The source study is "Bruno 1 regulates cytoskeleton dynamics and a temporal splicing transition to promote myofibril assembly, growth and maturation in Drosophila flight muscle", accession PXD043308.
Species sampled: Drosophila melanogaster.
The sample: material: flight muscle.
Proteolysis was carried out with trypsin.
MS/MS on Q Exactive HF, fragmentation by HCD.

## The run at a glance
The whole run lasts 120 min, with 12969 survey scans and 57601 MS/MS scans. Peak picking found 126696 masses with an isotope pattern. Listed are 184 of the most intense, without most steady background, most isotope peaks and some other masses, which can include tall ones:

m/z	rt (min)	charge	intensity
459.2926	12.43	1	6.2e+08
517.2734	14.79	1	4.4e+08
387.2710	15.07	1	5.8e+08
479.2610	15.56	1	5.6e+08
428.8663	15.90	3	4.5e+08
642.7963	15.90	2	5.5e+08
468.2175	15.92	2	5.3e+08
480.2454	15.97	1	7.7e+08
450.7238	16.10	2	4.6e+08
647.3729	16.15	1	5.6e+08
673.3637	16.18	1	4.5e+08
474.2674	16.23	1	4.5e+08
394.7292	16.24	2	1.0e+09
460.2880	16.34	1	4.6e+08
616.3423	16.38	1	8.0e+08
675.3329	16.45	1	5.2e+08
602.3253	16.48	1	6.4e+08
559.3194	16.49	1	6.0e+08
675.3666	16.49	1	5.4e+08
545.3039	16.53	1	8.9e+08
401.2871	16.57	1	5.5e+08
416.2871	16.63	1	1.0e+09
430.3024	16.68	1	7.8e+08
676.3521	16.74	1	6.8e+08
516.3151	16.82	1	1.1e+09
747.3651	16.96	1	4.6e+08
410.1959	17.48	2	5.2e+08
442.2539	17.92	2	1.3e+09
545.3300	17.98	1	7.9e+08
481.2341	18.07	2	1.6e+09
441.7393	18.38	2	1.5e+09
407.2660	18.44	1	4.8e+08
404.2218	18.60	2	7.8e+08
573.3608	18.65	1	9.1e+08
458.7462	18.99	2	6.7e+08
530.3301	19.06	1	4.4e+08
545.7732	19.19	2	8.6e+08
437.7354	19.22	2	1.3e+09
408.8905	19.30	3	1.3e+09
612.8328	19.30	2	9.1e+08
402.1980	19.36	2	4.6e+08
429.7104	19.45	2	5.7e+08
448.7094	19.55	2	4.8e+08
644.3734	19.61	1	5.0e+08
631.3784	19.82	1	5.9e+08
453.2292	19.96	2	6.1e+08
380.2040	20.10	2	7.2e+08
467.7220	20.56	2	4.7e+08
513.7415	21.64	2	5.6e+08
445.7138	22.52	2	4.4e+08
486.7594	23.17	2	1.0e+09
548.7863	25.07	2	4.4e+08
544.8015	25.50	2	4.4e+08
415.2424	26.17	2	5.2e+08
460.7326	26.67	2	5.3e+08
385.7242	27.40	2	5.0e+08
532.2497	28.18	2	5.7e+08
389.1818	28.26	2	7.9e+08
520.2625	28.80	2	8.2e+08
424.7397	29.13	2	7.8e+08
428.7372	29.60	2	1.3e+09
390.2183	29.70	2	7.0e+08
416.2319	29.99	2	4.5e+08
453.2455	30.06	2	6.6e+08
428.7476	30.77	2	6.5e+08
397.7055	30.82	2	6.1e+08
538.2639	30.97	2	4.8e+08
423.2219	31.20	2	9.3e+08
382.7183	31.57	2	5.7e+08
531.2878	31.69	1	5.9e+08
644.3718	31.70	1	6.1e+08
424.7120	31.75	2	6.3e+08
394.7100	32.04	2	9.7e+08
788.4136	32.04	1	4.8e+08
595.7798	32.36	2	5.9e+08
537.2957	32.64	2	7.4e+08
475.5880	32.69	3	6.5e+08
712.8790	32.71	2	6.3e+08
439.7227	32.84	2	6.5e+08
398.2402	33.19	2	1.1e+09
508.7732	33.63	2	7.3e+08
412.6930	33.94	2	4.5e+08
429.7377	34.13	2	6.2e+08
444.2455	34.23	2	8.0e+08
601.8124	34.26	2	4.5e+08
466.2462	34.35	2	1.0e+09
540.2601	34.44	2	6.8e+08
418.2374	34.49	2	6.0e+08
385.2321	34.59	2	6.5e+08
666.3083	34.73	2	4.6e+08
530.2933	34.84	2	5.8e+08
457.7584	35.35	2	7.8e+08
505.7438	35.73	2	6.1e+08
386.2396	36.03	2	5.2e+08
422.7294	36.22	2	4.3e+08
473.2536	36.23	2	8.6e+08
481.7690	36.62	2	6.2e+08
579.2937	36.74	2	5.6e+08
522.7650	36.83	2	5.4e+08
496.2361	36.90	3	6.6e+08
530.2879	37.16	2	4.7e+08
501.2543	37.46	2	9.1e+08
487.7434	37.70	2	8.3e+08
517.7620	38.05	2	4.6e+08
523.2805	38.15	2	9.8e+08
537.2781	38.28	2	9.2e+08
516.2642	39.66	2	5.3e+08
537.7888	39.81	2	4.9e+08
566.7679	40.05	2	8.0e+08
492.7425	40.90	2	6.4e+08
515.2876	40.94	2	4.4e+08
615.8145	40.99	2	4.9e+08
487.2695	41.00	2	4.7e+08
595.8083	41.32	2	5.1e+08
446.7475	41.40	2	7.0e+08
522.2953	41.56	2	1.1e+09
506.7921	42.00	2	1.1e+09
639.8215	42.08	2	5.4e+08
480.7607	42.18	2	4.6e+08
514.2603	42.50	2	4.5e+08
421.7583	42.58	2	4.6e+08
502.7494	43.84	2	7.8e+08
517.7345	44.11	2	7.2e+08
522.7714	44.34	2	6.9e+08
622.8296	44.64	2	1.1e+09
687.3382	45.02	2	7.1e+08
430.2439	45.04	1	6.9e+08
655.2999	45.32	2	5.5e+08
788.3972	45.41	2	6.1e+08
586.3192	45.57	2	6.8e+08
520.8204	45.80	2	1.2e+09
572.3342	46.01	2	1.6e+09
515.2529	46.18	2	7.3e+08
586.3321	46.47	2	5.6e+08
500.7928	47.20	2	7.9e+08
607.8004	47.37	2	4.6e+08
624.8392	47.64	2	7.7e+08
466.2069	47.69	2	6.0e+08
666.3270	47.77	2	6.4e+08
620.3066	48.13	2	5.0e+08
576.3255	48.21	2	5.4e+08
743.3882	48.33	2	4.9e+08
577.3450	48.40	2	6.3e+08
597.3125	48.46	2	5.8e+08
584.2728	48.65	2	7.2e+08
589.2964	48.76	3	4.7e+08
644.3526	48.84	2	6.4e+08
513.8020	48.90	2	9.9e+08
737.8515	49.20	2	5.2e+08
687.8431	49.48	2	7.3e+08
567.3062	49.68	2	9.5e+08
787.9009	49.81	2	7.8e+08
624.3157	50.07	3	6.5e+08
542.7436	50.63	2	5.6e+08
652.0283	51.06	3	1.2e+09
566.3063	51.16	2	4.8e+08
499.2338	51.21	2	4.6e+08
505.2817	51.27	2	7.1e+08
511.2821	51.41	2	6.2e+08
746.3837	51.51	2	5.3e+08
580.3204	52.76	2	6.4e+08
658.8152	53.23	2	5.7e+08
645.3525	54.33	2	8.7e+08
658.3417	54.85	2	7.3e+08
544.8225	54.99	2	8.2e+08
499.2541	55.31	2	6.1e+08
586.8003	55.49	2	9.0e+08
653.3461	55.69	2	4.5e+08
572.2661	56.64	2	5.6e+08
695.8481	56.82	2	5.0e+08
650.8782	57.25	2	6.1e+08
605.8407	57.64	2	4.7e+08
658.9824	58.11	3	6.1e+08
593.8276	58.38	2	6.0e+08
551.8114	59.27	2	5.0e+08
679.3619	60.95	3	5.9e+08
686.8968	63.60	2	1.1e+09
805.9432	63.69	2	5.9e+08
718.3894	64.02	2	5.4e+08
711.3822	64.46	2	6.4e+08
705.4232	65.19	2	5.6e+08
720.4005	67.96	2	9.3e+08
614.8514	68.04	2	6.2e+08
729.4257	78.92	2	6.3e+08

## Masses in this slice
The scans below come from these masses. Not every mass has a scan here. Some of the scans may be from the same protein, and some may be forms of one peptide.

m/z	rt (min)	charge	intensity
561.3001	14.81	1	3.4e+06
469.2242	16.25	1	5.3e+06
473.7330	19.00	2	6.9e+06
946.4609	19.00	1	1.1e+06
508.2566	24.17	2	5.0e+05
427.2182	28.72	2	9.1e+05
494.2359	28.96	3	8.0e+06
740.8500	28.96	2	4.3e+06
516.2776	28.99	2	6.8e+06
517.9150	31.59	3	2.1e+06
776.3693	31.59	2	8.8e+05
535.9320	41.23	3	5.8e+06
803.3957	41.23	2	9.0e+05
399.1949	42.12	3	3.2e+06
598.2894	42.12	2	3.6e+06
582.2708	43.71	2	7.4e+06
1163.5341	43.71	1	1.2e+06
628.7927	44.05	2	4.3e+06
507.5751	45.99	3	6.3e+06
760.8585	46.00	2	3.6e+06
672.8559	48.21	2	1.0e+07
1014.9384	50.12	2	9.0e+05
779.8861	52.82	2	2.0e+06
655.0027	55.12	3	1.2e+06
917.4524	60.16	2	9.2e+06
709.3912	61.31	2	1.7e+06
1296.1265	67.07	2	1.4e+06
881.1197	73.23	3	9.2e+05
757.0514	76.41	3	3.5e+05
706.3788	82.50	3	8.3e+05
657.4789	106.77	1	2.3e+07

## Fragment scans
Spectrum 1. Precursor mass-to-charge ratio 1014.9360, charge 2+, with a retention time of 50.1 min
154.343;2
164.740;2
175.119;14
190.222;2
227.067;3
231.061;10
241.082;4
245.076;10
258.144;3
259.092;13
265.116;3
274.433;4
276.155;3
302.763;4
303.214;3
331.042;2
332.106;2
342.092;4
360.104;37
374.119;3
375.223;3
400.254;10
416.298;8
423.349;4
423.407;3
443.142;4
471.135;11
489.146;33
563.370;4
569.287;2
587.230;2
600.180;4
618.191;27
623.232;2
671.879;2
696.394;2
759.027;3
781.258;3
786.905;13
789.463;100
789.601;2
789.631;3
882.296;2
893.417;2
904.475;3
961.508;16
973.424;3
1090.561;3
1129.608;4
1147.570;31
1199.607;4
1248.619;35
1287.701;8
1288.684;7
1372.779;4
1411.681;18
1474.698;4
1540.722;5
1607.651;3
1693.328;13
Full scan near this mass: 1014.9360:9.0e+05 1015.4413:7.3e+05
Peptide matches:
1. (+42.01)-SDDEEYTGEGDPEFIKR (confident)
Labelled peaks:
ion	m/z
y6	789.46
b3	360.10
y11	1248.62
b4	489.15
y10	1147.57
b5	618.19
y12	1411.68
y8	961.51
y1	175.12
internal-EE	259.09
b4-H2O	471.14
b2	245.08
internal-DD	231.06
y3	416.30
y13	1540.72
b5-H2O	600.18
internal-EE-H2O	241.08
y4	563.37
b3-H2O	342.09
internal-YT	265.12
y2	303.21
internal-DEE	374.12
b6	781.26
b2-H2O	227.07
y7	904.48
y9	1090.56
a3	332.11
b7	882.30

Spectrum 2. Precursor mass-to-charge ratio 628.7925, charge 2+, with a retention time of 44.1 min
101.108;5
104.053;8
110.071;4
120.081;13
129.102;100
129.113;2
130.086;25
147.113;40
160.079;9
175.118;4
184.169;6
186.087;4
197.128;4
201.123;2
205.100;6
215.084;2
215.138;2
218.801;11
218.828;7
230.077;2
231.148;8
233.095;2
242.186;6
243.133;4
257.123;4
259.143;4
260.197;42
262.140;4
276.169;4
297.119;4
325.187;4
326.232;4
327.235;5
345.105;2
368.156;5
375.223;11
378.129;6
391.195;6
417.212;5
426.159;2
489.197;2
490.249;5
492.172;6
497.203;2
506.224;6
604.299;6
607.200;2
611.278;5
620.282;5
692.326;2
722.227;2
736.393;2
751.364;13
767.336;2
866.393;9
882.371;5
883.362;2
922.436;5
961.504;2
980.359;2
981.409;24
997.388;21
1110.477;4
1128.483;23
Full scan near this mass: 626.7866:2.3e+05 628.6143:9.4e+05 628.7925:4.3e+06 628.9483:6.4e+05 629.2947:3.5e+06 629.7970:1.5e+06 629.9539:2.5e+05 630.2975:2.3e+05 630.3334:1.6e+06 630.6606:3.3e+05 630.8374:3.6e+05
Peptide matches:
1. KFDDFNDDLK (confident)
Labelled peaks:
ion	m/z
y1-H2O	129.10
y2	260.20
y1	147.11
y1-NH3	130.09
y8	981.41
y9	1128.48
b8	997.39
y6	751.36
imm F	120.08
y3	375.22
y7	866.39
b4	506.22
y5	604.30
b3	391.20
y2-H2O	242.19
internal-FDD	378.13
internal-DDFN	492.17
a1	101.11
precursor-NH3^2+	620.28
y4	490.25
b7	882.37
b2	276.17
b9	1110.48
b2-NH3	259.14
internal-ND	230.08
internal-NDD	345.11
b8-NH3	980.36
b4-NH3	489.20
b6	767.34

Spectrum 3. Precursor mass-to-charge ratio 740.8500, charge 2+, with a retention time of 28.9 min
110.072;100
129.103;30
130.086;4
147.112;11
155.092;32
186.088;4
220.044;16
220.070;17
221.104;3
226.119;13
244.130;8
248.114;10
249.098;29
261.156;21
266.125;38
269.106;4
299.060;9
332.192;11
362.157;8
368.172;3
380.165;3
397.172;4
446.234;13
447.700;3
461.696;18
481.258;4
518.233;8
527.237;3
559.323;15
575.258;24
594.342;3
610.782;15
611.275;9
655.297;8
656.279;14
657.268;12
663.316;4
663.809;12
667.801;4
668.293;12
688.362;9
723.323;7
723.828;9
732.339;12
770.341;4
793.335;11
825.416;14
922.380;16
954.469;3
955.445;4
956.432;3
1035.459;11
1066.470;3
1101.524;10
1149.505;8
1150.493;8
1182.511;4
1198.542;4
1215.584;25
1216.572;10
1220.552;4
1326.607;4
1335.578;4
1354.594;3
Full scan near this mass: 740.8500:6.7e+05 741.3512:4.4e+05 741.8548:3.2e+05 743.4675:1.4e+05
Peptide matches:
1. HQNFEHELNANK (confident)
Labelled peaks:
ion	m/z
imm H	110.07
b2	266.13
y1-H2O	129.10
b2-NH3	249.10
y10	1215.58
b9^2+	575.26
y2	261.16
b7^2+	461.70
b7	922.38
y5	559.32
b10^2+	610.78
b5	656.28
y7	825.42
y4	446.23
y11-NH3^2+	663.81
precursor-NH3^2+	732.34
y1	147.11
y3	332.19
b8	1035.46
b6	793.34
b2-H2O	248.11
y9	1101.52
y6	688.36
b9	1149.51
b8^2+	518.23
b3-H2O	362.16
y2-NH3	244.13
b6^2+	397.17
b10	1220.55
y11-H2O^2+	663.32
y11-NH3	1326.61
b11^2+	667.80
y10-NH3	1198.54
internal-NA	186.09
y1-NH3	130.09
b3	380.17
y8	954.47
b4	527.24

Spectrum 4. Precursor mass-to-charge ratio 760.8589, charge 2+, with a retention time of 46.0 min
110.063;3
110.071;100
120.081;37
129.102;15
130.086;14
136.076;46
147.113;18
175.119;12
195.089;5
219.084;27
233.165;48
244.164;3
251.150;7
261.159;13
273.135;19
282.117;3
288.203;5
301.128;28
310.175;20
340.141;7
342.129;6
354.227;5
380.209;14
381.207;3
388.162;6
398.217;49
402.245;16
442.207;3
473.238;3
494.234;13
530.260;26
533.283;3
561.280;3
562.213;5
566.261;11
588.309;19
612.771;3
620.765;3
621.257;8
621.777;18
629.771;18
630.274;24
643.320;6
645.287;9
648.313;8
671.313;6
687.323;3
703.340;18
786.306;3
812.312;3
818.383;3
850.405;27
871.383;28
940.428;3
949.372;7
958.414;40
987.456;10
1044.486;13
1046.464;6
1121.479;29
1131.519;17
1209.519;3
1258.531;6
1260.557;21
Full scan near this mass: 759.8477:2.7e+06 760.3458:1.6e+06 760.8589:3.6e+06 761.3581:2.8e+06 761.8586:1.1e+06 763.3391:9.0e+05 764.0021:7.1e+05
Peptide matches:
1. FIESGHFDADNIR (confident)
Labelled peaks:
ion	m/z
imm H	110.07
a2	233.17
imm F	120.08
y7	850.41
y11	1260.56
y5	588.31
y6	703.34
y11-H2O^2+	621.78
y10	1131.52
y3	402.25
y9	1044.49
y8^2+	494.23
b2	261.16
y1	175.12
y10^2+	566.26
y8	987.46
a6	643.32
b6	671.31
y2	288.20
internal-GH	195.09
y12^2+	687.32
b7	818.38
internal-SGH	282.12

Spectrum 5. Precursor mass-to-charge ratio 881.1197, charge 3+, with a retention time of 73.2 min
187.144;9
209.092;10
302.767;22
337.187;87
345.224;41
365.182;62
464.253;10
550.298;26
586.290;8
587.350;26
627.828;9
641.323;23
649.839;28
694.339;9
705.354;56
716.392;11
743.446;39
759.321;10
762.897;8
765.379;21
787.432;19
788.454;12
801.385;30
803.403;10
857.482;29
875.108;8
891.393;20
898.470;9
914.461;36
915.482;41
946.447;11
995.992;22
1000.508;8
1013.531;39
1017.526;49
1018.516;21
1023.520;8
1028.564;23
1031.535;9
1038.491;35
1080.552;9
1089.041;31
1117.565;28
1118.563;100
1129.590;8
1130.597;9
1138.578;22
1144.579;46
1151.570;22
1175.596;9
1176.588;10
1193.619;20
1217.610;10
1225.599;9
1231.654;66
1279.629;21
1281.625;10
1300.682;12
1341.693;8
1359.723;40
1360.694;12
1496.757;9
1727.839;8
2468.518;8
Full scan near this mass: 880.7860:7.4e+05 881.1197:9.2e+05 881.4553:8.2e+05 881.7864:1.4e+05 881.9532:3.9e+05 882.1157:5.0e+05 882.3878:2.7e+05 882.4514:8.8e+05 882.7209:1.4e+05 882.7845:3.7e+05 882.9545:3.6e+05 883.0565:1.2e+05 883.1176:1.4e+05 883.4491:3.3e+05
Peptide matches:
1. KHEALVSDLEAFGN(+0.98)TIQALQEQAK (unlikely)
2. KHEALVSDLEAFGNTIQALQEQAK via the M+1 peak (unlikely)
Labelled peaks (first sequence):
ion	m/z
y8	915.48
y9	1028.56
b11	1193.62
y7	787.43
y6	716.39
b11-NH3	1176.59
b11-H2O	1175.60
y8-NH3	898.47
precursor-H2O^3+	875.11
y19-NH3^2+	1023.52
y5-NH3	586.29

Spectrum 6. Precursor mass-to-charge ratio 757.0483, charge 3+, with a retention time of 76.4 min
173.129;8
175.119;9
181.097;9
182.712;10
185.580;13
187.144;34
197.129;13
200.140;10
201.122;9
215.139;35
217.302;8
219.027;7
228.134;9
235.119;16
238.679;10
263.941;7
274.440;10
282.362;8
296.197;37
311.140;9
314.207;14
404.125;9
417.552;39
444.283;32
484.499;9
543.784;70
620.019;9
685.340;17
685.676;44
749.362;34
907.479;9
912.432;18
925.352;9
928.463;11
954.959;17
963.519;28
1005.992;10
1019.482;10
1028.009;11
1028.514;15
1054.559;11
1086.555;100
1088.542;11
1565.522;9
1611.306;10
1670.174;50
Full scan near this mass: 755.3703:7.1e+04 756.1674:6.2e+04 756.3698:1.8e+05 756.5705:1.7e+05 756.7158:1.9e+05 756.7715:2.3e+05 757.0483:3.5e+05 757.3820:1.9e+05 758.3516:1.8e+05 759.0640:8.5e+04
Peptide matches: not identified

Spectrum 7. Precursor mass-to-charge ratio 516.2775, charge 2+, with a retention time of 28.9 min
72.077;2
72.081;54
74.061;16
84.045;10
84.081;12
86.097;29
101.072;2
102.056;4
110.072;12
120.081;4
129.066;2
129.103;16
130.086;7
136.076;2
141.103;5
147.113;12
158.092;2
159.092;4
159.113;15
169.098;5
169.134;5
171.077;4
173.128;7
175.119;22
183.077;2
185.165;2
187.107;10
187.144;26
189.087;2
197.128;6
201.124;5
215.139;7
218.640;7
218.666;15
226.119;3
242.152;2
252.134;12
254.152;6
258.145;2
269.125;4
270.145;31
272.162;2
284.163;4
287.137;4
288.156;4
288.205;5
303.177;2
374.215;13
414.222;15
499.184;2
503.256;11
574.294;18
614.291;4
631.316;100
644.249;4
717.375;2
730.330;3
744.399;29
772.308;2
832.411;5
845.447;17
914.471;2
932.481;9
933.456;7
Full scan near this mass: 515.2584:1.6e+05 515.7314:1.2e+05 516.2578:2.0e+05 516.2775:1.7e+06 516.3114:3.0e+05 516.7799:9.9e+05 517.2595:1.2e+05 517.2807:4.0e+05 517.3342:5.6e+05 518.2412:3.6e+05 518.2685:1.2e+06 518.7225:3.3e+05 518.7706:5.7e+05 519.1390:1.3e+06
Peptide matches:
1. VSTLGAEAQR (confident)
Labelled peaks:
ion	m/z
y6	631.32
imm V	72.08
b3-H2O	270.15
y7	744.40
imm L/I	86.10
internal-TL-CO	187.14
y1	175.12
y5	574.29
y8	845.45
imm T	74.06
a2	159.11
y8-H2O^2+	414.22
y3	374.22
y4	503.26
b2	187.11
imm E-H2O	84.05
y9	932.48
internal-TL	215.14
internal-TL-H2O	197.13
internal-TLG-H2O	254.15
b2-H2O	169.10
b3	288.16
imm E	102.06
internal-ST-H2O	171.08
y6-NH3	614.29
y2	303.18
imm Q	101.07
y1-NH3	158.09
internal-GA	129.07
y9-H2O	914.47
internal-ST	189.09
internal-TLG	272.16
internal-LGA	242.15

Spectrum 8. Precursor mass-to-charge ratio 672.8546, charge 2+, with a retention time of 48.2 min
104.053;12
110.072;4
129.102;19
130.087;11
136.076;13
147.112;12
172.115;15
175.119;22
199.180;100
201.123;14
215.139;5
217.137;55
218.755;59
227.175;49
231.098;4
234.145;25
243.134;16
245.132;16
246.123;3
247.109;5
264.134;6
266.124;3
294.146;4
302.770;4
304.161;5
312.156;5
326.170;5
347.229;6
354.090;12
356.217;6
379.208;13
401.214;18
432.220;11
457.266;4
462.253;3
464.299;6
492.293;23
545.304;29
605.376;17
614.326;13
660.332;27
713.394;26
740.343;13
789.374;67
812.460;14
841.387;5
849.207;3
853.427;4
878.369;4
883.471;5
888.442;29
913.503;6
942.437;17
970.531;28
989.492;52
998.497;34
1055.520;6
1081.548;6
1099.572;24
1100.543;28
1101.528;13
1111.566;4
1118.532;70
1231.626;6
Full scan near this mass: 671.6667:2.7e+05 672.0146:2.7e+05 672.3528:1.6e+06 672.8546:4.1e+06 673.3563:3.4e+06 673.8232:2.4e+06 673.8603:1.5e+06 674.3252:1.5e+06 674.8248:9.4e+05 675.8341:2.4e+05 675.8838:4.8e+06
Peptide matches:
1. ILETVEDIQER (confident)
Labelled peaks:
ion	m/z
a2	199.18
y9	1118.53
y6	789.37
y8	989.49
b2	227.18
y4	545.30
y7	888.44
y5	660.33
y1	175.12
internal-LE	243.13
internal-TV	201.12
y3	432.22
y10	1231.63
b3	356.22
y2	304.16
internal-LE-CO	215.14
internal-ET	231.10
b4	457.27
Probable second peptide in the scan: QYITTYEC(+57.02)LR, 2+, precursor 673.83. Ions: y5 740.34, y6 841.39, y7 942.44, y8 1055.52

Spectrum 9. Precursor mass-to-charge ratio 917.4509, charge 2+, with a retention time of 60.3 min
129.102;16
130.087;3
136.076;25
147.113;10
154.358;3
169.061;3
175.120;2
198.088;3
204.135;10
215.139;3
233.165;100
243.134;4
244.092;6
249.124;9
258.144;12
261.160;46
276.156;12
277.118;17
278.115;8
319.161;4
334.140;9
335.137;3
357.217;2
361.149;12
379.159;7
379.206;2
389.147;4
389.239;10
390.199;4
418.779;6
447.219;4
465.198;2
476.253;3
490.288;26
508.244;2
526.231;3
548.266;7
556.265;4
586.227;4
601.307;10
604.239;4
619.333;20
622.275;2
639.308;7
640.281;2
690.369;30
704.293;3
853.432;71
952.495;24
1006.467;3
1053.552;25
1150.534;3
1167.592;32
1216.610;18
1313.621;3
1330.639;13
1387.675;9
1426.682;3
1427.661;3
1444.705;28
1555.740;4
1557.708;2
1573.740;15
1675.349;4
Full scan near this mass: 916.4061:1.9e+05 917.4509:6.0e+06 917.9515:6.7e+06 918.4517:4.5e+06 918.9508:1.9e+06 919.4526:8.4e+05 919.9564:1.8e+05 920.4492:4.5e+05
Peptide matches:
1. LFEGGYNTVYAETLEK (confident)
Labelled peaks:
ion	m/z
a2	233.17
y7	853.43
b2	261.16
y10	1167.59
y6	690.37
y13	1444.71
y4	490.29
imm Y	136.08
y9	1053.55
y8	952.50
y5	619.33
internal-FE	277.12
y1-H2O	129.10
y14	1573.74
y2-H2O	258.14
y2	276.16
internal-YNT-H2O	361.15
y3	389.24
y1	147.11
y12	1387.68
internal-FE-CO	249.12
internal-FEG	334.14
internal-YN	278.12
internal-YNT	379.16
internal-EGG	244.09
internal-LE	243.13
b3	390.20
b4	447.22
y14-H2O	1555.74
internal-TL	215.14
internal-GYN	335.14
y1-NH3	130.09
b13-H2O	1427.66
y13-H2O	1426.68
y11-NH3	1313.62
internal-YAET	465.20

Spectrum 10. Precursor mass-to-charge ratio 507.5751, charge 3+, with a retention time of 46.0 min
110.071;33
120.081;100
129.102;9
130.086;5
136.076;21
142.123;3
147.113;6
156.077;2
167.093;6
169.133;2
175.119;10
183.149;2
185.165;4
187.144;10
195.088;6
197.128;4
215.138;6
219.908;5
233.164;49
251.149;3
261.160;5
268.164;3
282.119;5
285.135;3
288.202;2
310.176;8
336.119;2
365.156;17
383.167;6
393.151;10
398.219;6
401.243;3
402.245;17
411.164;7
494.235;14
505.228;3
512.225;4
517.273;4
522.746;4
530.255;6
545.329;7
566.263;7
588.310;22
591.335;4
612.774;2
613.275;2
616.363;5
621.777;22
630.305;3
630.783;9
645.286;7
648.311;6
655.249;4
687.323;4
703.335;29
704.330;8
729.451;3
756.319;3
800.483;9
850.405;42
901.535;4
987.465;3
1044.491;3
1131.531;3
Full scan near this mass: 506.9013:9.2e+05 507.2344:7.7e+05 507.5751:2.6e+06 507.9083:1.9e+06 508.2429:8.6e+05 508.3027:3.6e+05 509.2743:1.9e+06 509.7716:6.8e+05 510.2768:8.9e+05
Same neutral mass as scan 4, at another charge and at about the same time. The peaks in common include that scan's y5, y6, y7, y8, y8^2+, y9, y10^2+ and y12^2+.
Peptide matches:
1. FIESGHFDADNIR (confident)
Labelled peaks:
ion	m/z
imm F	120.08
a2	233.16
y7	850.41
imm H	110.07
y6	703.34
y11-H2O^2+	621.78
y5	588.31
y3	402.25
y8^2+	494.24
y1	175.12
y11^2+	630.78
y10^2+	566.26
internal-ESGH	411.16
internal-GH	195.09
internal-GH-CO	167.09
internal-SGH	282.12
b2	261.16
y4	517.27
y9^2+	522.75
y12^2+	687.32
y8	987.47
y9	1044.49
internal-HF	285.14
y2	288.20

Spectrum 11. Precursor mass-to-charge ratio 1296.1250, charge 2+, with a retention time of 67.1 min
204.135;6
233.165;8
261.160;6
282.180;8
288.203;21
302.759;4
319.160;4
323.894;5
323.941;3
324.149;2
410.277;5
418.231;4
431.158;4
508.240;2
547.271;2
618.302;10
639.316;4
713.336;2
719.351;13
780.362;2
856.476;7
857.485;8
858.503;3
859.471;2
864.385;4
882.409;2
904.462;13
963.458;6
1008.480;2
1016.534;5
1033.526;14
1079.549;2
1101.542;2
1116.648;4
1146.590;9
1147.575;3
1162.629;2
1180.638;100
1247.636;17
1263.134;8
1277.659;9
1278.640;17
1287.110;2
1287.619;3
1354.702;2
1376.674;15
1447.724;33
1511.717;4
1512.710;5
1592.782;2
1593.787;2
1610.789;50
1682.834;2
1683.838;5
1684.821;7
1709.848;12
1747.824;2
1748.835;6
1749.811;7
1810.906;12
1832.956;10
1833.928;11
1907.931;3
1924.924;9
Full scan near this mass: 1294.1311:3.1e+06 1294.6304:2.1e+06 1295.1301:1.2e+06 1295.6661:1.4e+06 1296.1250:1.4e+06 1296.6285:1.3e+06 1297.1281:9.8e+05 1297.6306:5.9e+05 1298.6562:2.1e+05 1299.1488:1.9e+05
Relative to scan 9, the neutral mass is about 757.35 Da heavier. Shared peaks include scan 9's b2. Shifted by that mass: scan 9's y1 to 904.46 (y6 here), y2 to 1033.53 (y7 here), y3 to 1146.59 (y8 here), y4 to 1247.64 (y9 here), y5 to 1376.67 (y10 here).
Peptide matches:
1. LFEGGYNTVYAETLEK(+57.02)TWQER (probable)
Labelled peaks:
ion	m/z
y12	1610.79
y11	1447.72
y9	1247.64
y10	1376.67
y7	1033.53
y5	719.35
y6	904.46
y13	1709.85
y14	1810.91
y4	618.30
y15	1924.92
y8	1146.59
a2	233.17
b9-H2O	963.46
b2	261.16
b8-H2O	864.39
y15-NH3	1907.93
precursor-NH3^2+	1287.62
b8	882.41
y18^2+	1101.54
y12-H2O 13C	1593.79
y12-H2O	1592.78
precursor-H2O^2+	1287.11

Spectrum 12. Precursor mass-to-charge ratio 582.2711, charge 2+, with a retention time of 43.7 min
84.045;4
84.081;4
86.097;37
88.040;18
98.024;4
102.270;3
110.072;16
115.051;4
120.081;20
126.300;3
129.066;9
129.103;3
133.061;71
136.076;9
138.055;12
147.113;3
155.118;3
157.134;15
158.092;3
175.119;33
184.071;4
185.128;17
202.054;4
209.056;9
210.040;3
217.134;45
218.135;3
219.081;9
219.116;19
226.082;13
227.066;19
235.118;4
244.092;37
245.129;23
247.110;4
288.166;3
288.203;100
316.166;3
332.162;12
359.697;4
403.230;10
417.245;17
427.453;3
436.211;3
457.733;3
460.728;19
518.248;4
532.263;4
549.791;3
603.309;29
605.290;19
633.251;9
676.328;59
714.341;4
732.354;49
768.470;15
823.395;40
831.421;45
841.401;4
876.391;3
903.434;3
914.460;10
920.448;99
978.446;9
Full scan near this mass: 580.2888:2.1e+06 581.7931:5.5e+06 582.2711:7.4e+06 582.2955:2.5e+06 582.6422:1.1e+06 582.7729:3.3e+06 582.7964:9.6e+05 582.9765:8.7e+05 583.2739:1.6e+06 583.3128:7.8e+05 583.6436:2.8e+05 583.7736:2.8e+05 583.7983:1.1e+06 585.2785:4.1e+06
Peptide matches:
1. DQPFASDDIR (confident)
Labelled peaks:
ion	m/z
y2	288.20
y8	920.45
y6	676.33
internal-PF-CO	217.13
y7	823.40
b2	244.09
imm L/I	86.10
y1	175.12
internal-PF	245.13
imm F	120.08
y8^2+	460.73
y5	605.29
b2-NH3	227.07
a1	88.04
b2-H2O	226.08
y3	403.23
internal-PFASDD	633.25
imm Q-NH3	84.05
internal-PFA	316.17
y1-NH3	158.09
Probable second peptide in the scan: LAM(+15.99)VEADLER, 2+, precursor 581.79. Ions: b2 185.13, b3 332.16, y3 417.25, y5 603.31, y6 732.35, y7 831.42

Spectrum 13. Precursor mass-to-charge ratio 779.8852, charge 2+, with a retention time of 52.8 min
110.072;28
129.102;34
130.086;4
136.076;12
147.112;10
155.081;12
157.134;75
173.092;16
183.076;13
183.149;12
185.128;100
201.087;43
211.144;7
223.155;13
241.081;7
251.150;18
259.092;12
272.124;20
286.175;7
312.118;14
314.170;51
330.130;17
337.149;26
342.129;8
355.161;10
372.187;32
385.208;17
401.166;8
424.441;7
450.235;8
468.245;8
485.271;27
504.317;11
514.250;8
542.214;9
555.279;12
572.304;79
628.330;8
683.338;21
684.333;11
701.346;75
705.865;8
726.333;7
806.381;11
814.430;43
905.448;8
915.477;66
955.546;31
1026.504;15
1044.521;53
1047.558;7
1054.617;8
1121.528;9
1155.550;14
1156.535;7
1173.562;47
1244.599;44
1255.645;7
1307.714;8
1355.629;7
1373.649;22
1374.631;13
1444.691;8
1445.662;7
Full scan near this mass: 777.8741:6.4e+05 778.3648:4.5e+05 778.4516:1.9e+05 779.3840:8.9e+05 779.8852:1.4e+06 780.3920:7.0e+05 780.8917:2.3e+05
Peptide matches:
1. ELAAEVKNFM(+15.99)DFK via the M+1 peak (unlikely)
2. EALAEVKNFM(+15.99)DFK via the M+1 peak (unlikely)
Labelled peaks (first sequence):
ion	m/z
y8	1044.52
b3	314.17
y9	1173.56
y10	1244.60
y1-H2O	129.10
internal-AAE	272.12
b4	385.21
y8-H2O	1026.50
y9-H2O	1155.55
y1	147.11
y12-H2O^2+	705.87
b5	514.25
y9-NH3	1156.54
a3	286.18
y1-NH3	130.09

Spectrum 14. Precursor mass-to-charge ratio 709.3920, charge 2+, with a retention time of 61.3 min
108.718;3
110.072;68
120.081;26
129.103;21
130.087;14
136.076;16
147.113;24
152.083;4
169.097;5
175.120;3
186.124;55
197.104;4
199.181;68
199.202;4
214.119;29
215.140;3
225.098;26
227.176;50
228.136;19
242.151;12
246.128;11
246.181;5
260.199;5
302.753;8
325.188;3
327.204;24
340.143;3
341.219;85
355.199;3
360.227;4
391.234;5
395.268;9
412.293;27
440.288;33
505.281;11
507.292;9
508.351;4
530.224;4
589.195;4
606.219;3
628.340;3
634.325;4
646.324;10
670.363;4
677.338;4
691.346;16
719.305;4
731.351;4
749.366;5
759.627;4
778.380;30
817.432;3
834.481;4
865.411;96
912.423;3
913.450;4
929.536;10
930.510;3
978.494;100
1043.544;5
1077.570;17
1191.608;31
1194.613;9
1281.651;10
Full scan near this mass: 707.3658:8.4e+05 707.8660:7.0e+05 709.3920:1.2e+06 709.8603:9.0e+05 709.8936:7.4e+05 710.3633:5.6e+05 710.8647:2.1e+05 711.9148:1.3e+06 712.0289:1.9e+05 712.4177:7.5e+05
Peptide matches:
1. LLNVISSGENMLK (confident)
Labelled peaks:
ion	m/z
y9	978.49
y8	865.41
b3	341.22
a2	199.18
internal-NV-CO	186.12
b2	227.18
b4	440.29
y11	1191.61
y7	778.38
internal-NV	214.12
a4	412.29
internal-LNV	327.20
y1	147.11
y1-H2O	129.10
internal-LN	228.14
y10	1077.57
y6	691.35
y1-NH3	130.09
y4	505.28
y3	391.23
y2	260.20
y5	634.33
Probable second peptide in the scan: HSYTLFYFNVK, 2+, precursor 709.86. Ions: b2 225.10, y2 246.18, y3 360.23, y4 507.29, b6 749.37, y6 817.43, b7 912.42, y7 930.51, y10 1281.65

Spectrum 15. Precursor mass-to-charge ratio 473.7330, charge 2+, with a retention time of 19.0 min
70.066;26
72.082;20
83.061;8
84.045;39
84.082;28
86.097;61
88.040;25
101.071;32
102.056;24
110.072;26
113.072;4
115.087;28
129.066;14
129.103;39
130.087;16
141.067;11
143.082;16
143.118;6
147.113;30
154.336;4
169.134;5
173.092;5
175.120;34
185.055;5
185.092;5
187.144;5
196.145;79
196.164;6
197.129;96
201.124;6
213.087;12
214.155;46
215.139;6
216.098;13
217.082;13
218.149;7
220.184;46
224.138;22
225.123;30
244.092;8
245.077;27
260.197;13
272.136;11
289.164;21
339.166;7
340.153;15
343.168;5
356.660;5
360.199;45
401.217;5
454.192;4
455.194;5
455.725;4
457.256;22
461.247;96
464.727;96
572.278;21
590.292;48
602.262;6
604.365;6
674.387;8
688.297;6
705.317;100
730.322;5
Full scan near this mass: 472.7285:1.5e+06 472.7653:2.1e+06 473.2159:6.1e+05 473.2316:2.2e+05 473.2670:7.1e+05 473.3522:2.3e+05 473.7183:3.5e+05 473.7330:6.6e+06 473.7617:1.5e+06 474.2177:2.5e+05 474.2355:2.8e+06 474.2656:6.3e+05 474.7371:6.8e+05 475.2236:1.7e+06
Peptide matches:
1. QLDETANR (confident)
Labelled peaks:
ion	m/z
y6	705.32
y4	461.25
precursor-H2O^2+	464.73
imm L/I	86.10
y5	590.29
a2	214.16
y3	360.20
imm E-H2O	84.05
y1	175.12
a1	101.07
b2-NH3	225.12
internal-DE	245.08
imm D	88.04
imm E	102.06
b2-H2O	224.14
y5-H2O	572.28
y2	289.16
b3-NH3	340.15
internal-DE-CO	217.08
y2-NH3	272.14
b3-H2O	339.17
y6-NH3	688.30
y3-NH3	343.17
internal-TA	173.09

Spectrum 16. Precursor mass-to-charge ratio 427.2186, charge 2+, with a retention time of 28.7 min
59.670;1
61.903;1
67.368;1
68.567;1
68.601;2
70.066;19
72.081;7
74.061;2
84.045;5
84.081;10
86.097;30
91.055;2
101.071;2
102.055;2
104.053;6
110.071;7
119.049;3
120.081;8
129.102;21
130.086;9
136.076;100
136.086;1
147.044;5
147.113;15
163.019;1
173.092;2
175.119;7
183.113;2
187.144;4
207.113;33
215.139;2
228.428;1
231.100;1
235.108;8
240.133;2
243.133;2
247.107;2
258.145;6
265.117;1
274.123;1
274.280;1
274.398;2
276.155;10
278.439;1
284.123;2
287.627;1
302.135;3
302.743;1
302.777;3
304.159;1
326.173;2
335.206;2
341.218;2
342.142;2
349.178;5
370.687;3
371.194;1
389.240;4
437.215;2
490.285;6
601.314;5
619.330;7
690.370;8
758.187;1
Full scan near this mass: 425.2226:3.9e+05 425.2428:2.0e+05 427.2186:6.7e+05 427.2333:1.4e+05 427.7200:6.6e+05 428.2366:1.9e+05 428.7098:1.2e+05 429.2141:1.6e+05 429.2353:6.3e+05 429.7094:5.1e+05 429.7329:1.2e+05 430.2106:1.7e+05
Against scan 9, this peptide measures about 980.46 Da lighter. Shared peaks include scan 9's y1, y2, y3, y4, y5 and y6.
Peptide matches:
1. YAETLEK (confident)
Labelled peaks:
ion	m/z
imm Y	136.08
a2	207.11
imm L/I	86.10
y1-H2O	129.10
y1	147.11
imm K-NH3	84.08
y2	276.16
y1-NH3	130.09
b2	235.11
y6	690.37
y5	619.33
y4	490.29
y2-H2O	258.15
y5-H2O	601.31
imm E-H2O	84.05
internal-TL-CO	187.14
y3	389.24
internal-AET	302.14
internal-AET-H2O	284.12
imm T	74.06
internal-LE	243.13
imm E	102.06
internal-TL	215.14
internal-ET	231.10

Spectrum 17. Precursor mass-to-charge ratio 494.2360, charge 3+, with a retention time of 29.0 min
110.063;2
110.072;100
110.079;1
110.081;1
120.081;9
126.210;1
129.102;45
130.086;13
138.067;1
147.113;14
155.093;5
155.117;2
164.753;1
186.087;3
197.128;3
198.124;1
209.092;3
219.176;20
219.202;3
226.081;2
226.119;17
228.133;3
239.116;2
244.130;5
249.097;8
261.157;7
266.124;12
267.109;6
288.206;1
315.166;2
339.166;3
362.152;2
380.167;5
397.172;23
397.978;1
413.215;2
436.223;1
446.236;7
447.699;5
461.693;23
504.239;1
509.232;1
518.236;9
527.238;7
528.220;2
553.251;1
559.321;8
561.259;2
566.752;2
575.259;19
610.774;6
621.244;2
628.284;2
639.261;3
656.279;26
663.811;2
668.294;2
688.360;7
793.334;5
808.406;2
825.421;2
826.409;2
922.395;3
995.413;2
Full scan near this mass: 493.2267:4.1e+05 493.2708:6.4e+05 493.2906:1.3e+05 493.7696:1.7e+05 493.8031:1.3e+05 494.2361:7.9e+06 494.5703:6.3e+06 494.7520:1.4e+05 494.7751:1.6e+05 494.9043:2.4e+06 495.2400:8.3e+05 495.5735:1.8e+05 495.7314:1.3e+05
The same neutral mass as scan 3, in a different charge state and at about the same time. Shared peaks include that scan's b9^2+, b10^2+, y1, y2, y4, y5, y6 and y7.
Peptide matches:
1. HQNFEHELNANK (confident)
Labelled peaks:
ion	m/z
imm H	110.07
y1-H2O	129.10
b5	656.28
b7^2+	461.69
b6^2+	397.17
b9^2+	575.26
y1	147.11
y1-NH3	130.09
b2	266.12
imm F	120.08
b8^2+	518.24
y5	559.32
b2-NH3	249.10
y4	446.24
y2	261.16
y6	688.36
b4	527.24
internal-EH	267.11
b10^2+	610.77
b3	380.17
b6	793.33
y2-NH3	244.13
b5-NH3	639.26
internal-LN	228.13
internal-NA	186.09
y7	825.42
b9-NH3^2+	566.75
internal-NFEH	528.22
y7^2+	413.22
a5	628.28
y7-NH3	808.41
y3-NH3	315.17
y11-NH3^2+	663.81
b3-H2O	362.15
b4-H2O	509.23

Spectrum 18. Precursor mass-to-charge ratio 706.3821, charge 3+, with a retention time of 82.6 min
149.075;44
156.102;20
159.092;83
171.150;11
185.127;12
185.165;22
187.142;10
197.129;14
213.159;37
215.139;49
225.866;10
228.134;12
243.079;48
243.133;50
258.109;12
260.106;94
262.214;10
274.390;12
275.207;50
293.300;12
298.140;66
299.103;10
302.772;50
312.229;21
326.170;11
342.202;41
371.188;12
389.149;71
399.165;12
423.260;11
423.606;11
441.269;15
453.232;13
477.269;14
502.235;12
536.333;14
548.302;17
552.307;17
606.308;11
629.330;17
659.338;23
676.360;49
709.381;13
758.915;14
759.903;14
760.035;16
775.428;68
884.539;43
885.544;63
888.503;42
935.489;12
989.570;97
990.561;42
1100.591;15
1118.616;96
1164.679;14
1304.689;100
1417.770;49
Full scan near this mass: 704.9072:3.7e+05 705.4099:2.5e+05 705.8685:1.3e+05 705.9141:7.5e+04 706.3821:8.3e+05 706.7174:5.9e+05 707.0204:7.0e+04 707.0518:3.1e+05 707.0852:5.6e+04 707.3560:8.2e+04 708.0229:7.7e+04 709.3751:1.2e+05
Peptide matches:
1. MQEIVVLWETLVQASDKK (confident)
Labelled peaks:
ion	m/z
y11	1304.69
y9	989.57
y10	1118.62
b2	260.11
imm W	159.09
b3	389.15
y7	775.43
y2	275.21
internal-EI	243.13
y6	676.36
y12	1417.77
internal-TL	215.14
b2-NH3	243.08
y8	888.50
internal-EIV	342.20
internal-IV	213.16
y6-NH3	659.34
internal-IV-CO	185.17
internal-IVV	312.23
y5	548.30
y10-H2O	1100.59
internal-EIVV	441.27
y4	477.27
internal-TL-H2O	197.13
y13^2+	758.92
y12^2+	709.38
internal-QE	258.11
b4	502.24
internal-VQ	228.13
internal-TL-CO	187.14

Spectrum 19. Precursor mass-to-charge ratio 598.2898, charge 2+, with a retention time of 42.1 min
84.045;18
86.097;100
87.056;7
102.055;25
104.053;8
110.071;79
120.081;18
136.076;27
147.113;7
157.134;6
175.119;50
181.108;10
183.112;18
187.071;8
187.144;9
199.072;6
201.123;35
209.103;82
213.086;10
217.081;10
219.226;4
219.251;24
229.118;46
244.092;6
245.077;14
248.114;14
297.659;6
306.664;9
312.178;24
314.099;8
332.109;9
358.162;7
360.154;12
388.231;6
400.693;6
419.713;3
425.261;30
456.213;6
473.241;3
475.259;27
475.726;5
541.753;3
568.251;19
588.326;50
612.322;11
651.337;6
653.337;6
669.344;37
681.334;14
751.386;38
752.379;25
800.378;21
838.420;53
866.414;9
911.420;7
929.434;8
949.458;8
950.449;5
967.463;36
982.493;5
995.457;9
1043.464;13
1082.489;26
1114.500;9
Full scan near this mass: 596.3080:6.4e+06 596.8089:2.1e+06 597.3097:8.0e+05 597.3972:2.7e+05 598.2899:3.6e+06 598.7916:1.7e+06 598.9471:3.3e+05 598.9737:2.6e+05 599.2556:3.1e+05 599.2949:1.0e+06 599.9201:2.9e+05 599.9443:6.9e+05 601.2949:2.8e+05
Peptide matches:
1. LDESYYLHR (confident)
Labelled peaks:
ion	m/z
imm L/I	86.10
imm H	110.07
y6	838.42
y4	588.33
y1	175.12
b2	229.12
y5	751.39
y7	967.46
a2	201.12
y3	425.26
imm Y	136.08
y8	1082.49
imm E	102.06
y2	312.18
imm E-H2O	84.05
internal-DE	245.08
internal-ES	217.08
internal-DES	332.11
internal-DES-H2O	314.10
y7-H2O	949.46
b3	358.16
internal-ES-H2O	199.07
y7-NH3^2+	475.73
y6^2+	419.71
y8^2+	541.75

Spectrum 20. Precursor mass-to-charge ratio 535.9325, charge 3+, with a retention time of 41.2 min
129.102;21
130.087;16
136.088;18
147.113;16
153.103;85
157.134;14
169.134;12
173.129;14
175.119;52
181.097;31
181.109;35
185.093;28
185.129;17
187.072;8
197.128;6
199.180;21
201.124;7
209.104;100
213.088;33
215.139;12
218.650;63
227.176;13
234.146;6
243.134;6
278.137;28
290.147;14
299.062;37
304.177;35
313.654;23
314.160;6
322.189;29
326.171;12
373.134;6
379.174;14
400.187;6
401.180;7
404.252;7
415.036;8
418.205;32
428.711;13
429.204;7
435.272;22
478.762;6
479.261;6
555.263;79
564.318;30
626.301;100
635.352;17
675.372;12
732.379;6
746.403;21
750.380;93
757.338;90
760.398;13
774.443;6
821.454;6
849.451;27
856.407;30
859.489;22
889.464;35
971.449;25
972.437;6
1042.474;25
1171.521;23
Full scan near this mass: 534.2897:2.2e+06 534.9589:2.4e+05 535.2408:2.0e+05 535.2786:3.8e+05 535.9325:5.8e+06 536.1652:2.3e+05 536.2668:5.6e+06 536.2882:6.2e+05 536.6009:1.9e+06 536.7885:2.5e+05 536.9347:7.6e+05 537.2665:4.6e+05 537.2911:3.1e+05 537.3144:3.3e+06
Peptide matches:
1. HALLEADVMAHQDR (confident)
Labelled peaks:
ion	m/z
b2	209.10
y5	626.30
b7	750.38
y6	757.34
y4	555.26
y1	175.12
a2	181.11
b3-H2O	304.18
y3	418.21
y7	856.41
b5	564.32
b3	322.19
y4^2+	278.14
b8	849.45
y8	971.45
y9	1042.47
y10	1171.52
y5^2+	313.65
b4	435.27
internal-LL-CO	199.18
internal-AL	185.13
b6	635.35
y2	290.15
y6^2+	379.17
internal-AL-CO	157.13
y7^2+	428.71
internal-LL	227.18
internal-LE-CO	215.14
internal-AD	187.07
y3-NH3	401.18
a8	821.45
internal-LE	243.13

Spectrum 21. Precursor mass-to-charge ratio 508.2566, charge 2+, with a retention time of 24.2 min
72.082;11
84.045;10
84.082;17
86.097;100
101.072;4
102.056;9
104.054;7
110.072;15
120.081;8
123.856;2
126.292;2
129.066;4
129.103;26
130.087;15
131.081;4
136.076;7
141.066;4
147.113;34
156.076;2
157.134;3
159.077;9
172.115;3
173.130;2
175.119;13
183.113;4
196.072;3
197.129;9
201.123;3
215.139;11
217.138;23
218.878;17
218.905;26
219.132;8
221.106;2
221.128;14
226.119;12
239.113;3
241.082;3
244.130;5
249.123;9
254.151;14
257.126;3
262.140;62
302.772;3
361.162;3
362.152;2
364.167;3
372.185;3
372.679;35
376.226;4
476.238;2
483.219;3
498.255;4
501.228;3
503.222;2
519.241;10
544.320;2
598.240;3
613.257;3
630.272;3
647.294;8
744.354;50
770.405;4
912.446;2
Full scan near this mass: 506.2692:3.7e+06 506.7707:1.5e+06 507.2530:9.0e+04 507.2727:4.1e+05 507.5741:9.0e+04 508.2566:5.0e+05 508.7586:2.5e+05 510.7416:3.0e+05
Peptide matches: unknown

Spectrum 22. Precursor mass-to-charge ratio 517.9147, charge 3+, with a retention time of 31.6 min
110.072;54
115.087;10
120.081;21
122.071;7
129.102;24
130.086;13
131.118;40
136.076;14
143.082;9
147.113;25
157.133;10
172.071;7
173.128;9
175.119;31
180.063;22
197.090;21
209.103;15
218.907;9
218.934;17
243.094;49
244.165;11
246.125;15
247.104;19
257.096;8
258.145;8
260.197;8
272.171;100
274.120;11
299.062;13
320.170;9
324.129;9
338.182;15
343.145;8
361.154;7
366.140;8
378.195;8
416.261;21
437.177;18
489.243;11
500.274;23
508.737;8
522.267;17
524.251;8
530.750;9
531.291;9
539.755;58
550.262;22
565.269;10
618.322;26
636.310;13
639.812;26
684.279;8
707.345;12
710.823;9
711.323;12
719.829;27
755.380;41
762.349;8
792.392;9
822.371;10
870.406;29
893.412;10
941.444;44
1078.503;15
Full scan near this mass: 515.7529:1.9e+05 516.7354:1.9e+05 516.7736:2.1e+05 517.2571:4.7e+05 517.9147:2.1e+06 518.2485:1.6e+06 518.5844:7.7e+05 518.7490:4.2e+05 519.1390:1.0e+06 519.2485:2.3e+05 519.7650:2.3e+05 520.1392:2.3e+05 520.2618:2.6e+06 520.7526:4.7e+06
Peptide matches:
1. LC(+57.02)SIHADHSDQIR (confident)
Labelled peaks:
ion	m/z
y9^2+	539.76
imm H	110.07
y8	941.44
y6	755.38
y1	175.12
y7	870.41
y12^2+	719.83
y5	618.32
y11^2+	639.81
y3	416.26
a2	246.13
y9	1078.50
internal-SIH	338.18
y12-H2O^2+ 13C	711.32
b2	274.12
internal-SIH-H2O	320.17
y4	531.29
internal-HAD	324.13
y12-H2O^2+	710.82
y9-H2O^2+	530.75
y6^2+	378.20
b3-H2O	343.15
b3	361.15

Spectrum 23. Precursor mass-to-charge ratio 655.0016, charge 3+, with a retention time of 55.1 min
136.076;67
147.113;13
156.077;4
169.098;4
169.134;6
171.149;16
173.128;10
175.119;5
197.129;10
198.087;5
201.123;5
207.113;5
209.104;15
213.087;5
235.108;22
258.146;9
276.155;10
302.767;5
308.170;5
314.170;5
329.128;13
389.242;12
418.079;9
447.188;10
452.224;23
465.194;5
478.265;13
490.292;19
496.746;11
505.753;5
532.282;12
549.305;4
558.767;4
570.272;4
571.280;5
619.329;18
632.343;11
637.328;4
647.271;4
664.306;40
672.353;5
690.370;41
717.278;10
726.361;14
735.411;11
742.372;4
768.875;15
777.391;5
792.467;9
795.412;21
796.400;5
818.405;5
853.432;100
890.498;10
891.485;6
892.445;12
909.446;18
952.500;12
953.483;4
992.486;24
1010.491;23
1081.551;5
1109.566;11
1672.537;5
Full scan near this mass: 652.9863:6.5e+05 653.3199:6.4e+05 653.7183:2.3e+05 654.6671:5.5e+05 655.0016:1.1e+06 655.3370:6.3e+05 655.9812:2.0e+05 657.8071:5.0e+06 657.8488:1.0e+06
Peptide matches:
1. KLFEGGYNTVYAETLEK via the M+1 peak (confident)
Labelled peaks:
ion	m/z
y7	853.43
imm Y	136.08
y6	690.37
b9-H2O	992.49
b9	1010.49
internal-YA	235.11
b7	795.41
y4	490.29
b8	909.45
y5	619.33
y1	147.11
y8	952.50
y3	389.24
b10	1109.57
b6	632.34
b9-H2O^2+	496.75
y2	276.16
internal-TV-CO	173.13
y2-H2O	258.15
internal-YA-CO	207.11
b9^2+	505.75
b7-H2O	777.39
y6-H2O	672.35
internal-TV	201.12

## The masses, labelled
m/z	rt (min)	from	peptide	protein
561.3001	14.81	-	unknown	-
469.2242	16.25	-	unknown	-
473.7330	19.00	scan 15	QLDETANR	alpha-Spec
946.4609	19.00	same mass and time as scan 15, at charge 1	QLDETANR	alpha-Spec
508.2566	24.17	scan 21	unknown	-
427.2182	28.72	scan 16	YAETLEK	Isoform 9 of Troponin T, skeletal muscle (P19351-9) (or a close relative)
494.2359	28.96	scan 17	HQNFEHELNANK	alpha-Spec
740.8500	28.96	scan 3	HQNFEHELNANK	alpha-Spec
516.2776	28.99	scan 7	VSTLGAEAQR	alpha-Spec
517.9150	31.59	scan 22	LC(+57.02)SIHADHSDQIR	alpha-Spec
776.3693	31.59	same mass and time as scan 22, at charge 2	LC(+57.02)SIHADHSDQIR	alpha-Spec
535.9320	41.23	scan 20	HALLEADVMAHQDR	alpha-Spec
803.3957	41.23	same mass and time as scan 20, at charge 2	HALLEADVMAHQDR	alpha-Spec
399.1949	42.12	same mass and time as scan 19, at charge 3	LDESYYLHR	alpha-Spec
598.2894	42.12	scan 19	LDESYYLHR	alpha-Spec
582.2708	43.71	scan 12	DQPFASDDIR	alpha-Spec
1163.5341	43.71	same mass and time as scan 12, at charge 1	DQPFASDDIR	alpha-Spec
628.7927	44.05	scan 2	KFDDFNDDLK	alpha-Spec
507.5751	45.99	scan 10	FIESGHFDADNIR	alpha-Spec
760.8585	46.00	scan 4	FIESGHFDADNIR	alpha-Spec
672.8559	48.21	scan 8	ILETVEDIQER	alpha-Spec
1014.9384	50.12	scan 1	(+42.01)-SDDEEYTGEGDPEFIKR	Isoform 9 of Troponin T, skeletal muscle (P19351-9) (or a close relative)
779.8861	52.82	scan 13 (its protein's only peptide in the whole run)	ELAAEVKNFM(+15.99)DFK via the M+1 peak (only a guess)	stol, if the peptide is right (rests on one peptide)
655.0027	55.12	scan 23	KLFEGGYNTVYAETLEK via the M+1 peak	Isoform 9 of Troponin T, skeletal muscle (P19351-9)
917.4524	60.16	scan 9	LFEGGYNTVYAETLEK	Isoform 9 of Troponin T, skeletal muscle (P19351-9)
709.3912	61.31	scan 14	LLNVISSGENMLK	alpha-Spec
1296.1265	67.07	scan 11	LFEGGYNTVYAETLEK(+57.02)TWQER	Isoform 9 of Troponin T, skeletal muscle (P19351-9)
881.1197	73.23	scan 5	KHEALVSDLEAFGN(+0.98)TIQALQEQAK (only a guess)	alpha-Spec, if the peptide is right
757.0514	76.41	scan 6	unknown	-
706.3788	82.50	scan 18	MQEIVVLWETLVQASDKK	alpha-Spec
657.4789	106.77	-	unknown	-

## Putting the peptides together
- Scans 1, 9, 11, 16 and 23: 5 peptides of Isoform 9 of Troponin T, skeletal muscle (up, P19351-9). These scans cover residues 2-18 and 259-280 of its 374 residues. 2 of the peptides could also come from a close relative.
- Scans 2, 3, 4, 7, 8, 10, 12, 14, 15, 17, 18, 19, 20 and 22: 12 peptides of Spectrin alpha chain (alpha-Spec, P13395). These scans cover residues 11-21, 314-336, 360-368, 617-628, 656-673, 723-736, 747-759, 843-865, 1115-1124 and 1239-1246 of its 2415 residues. Scan 5 may belong here too.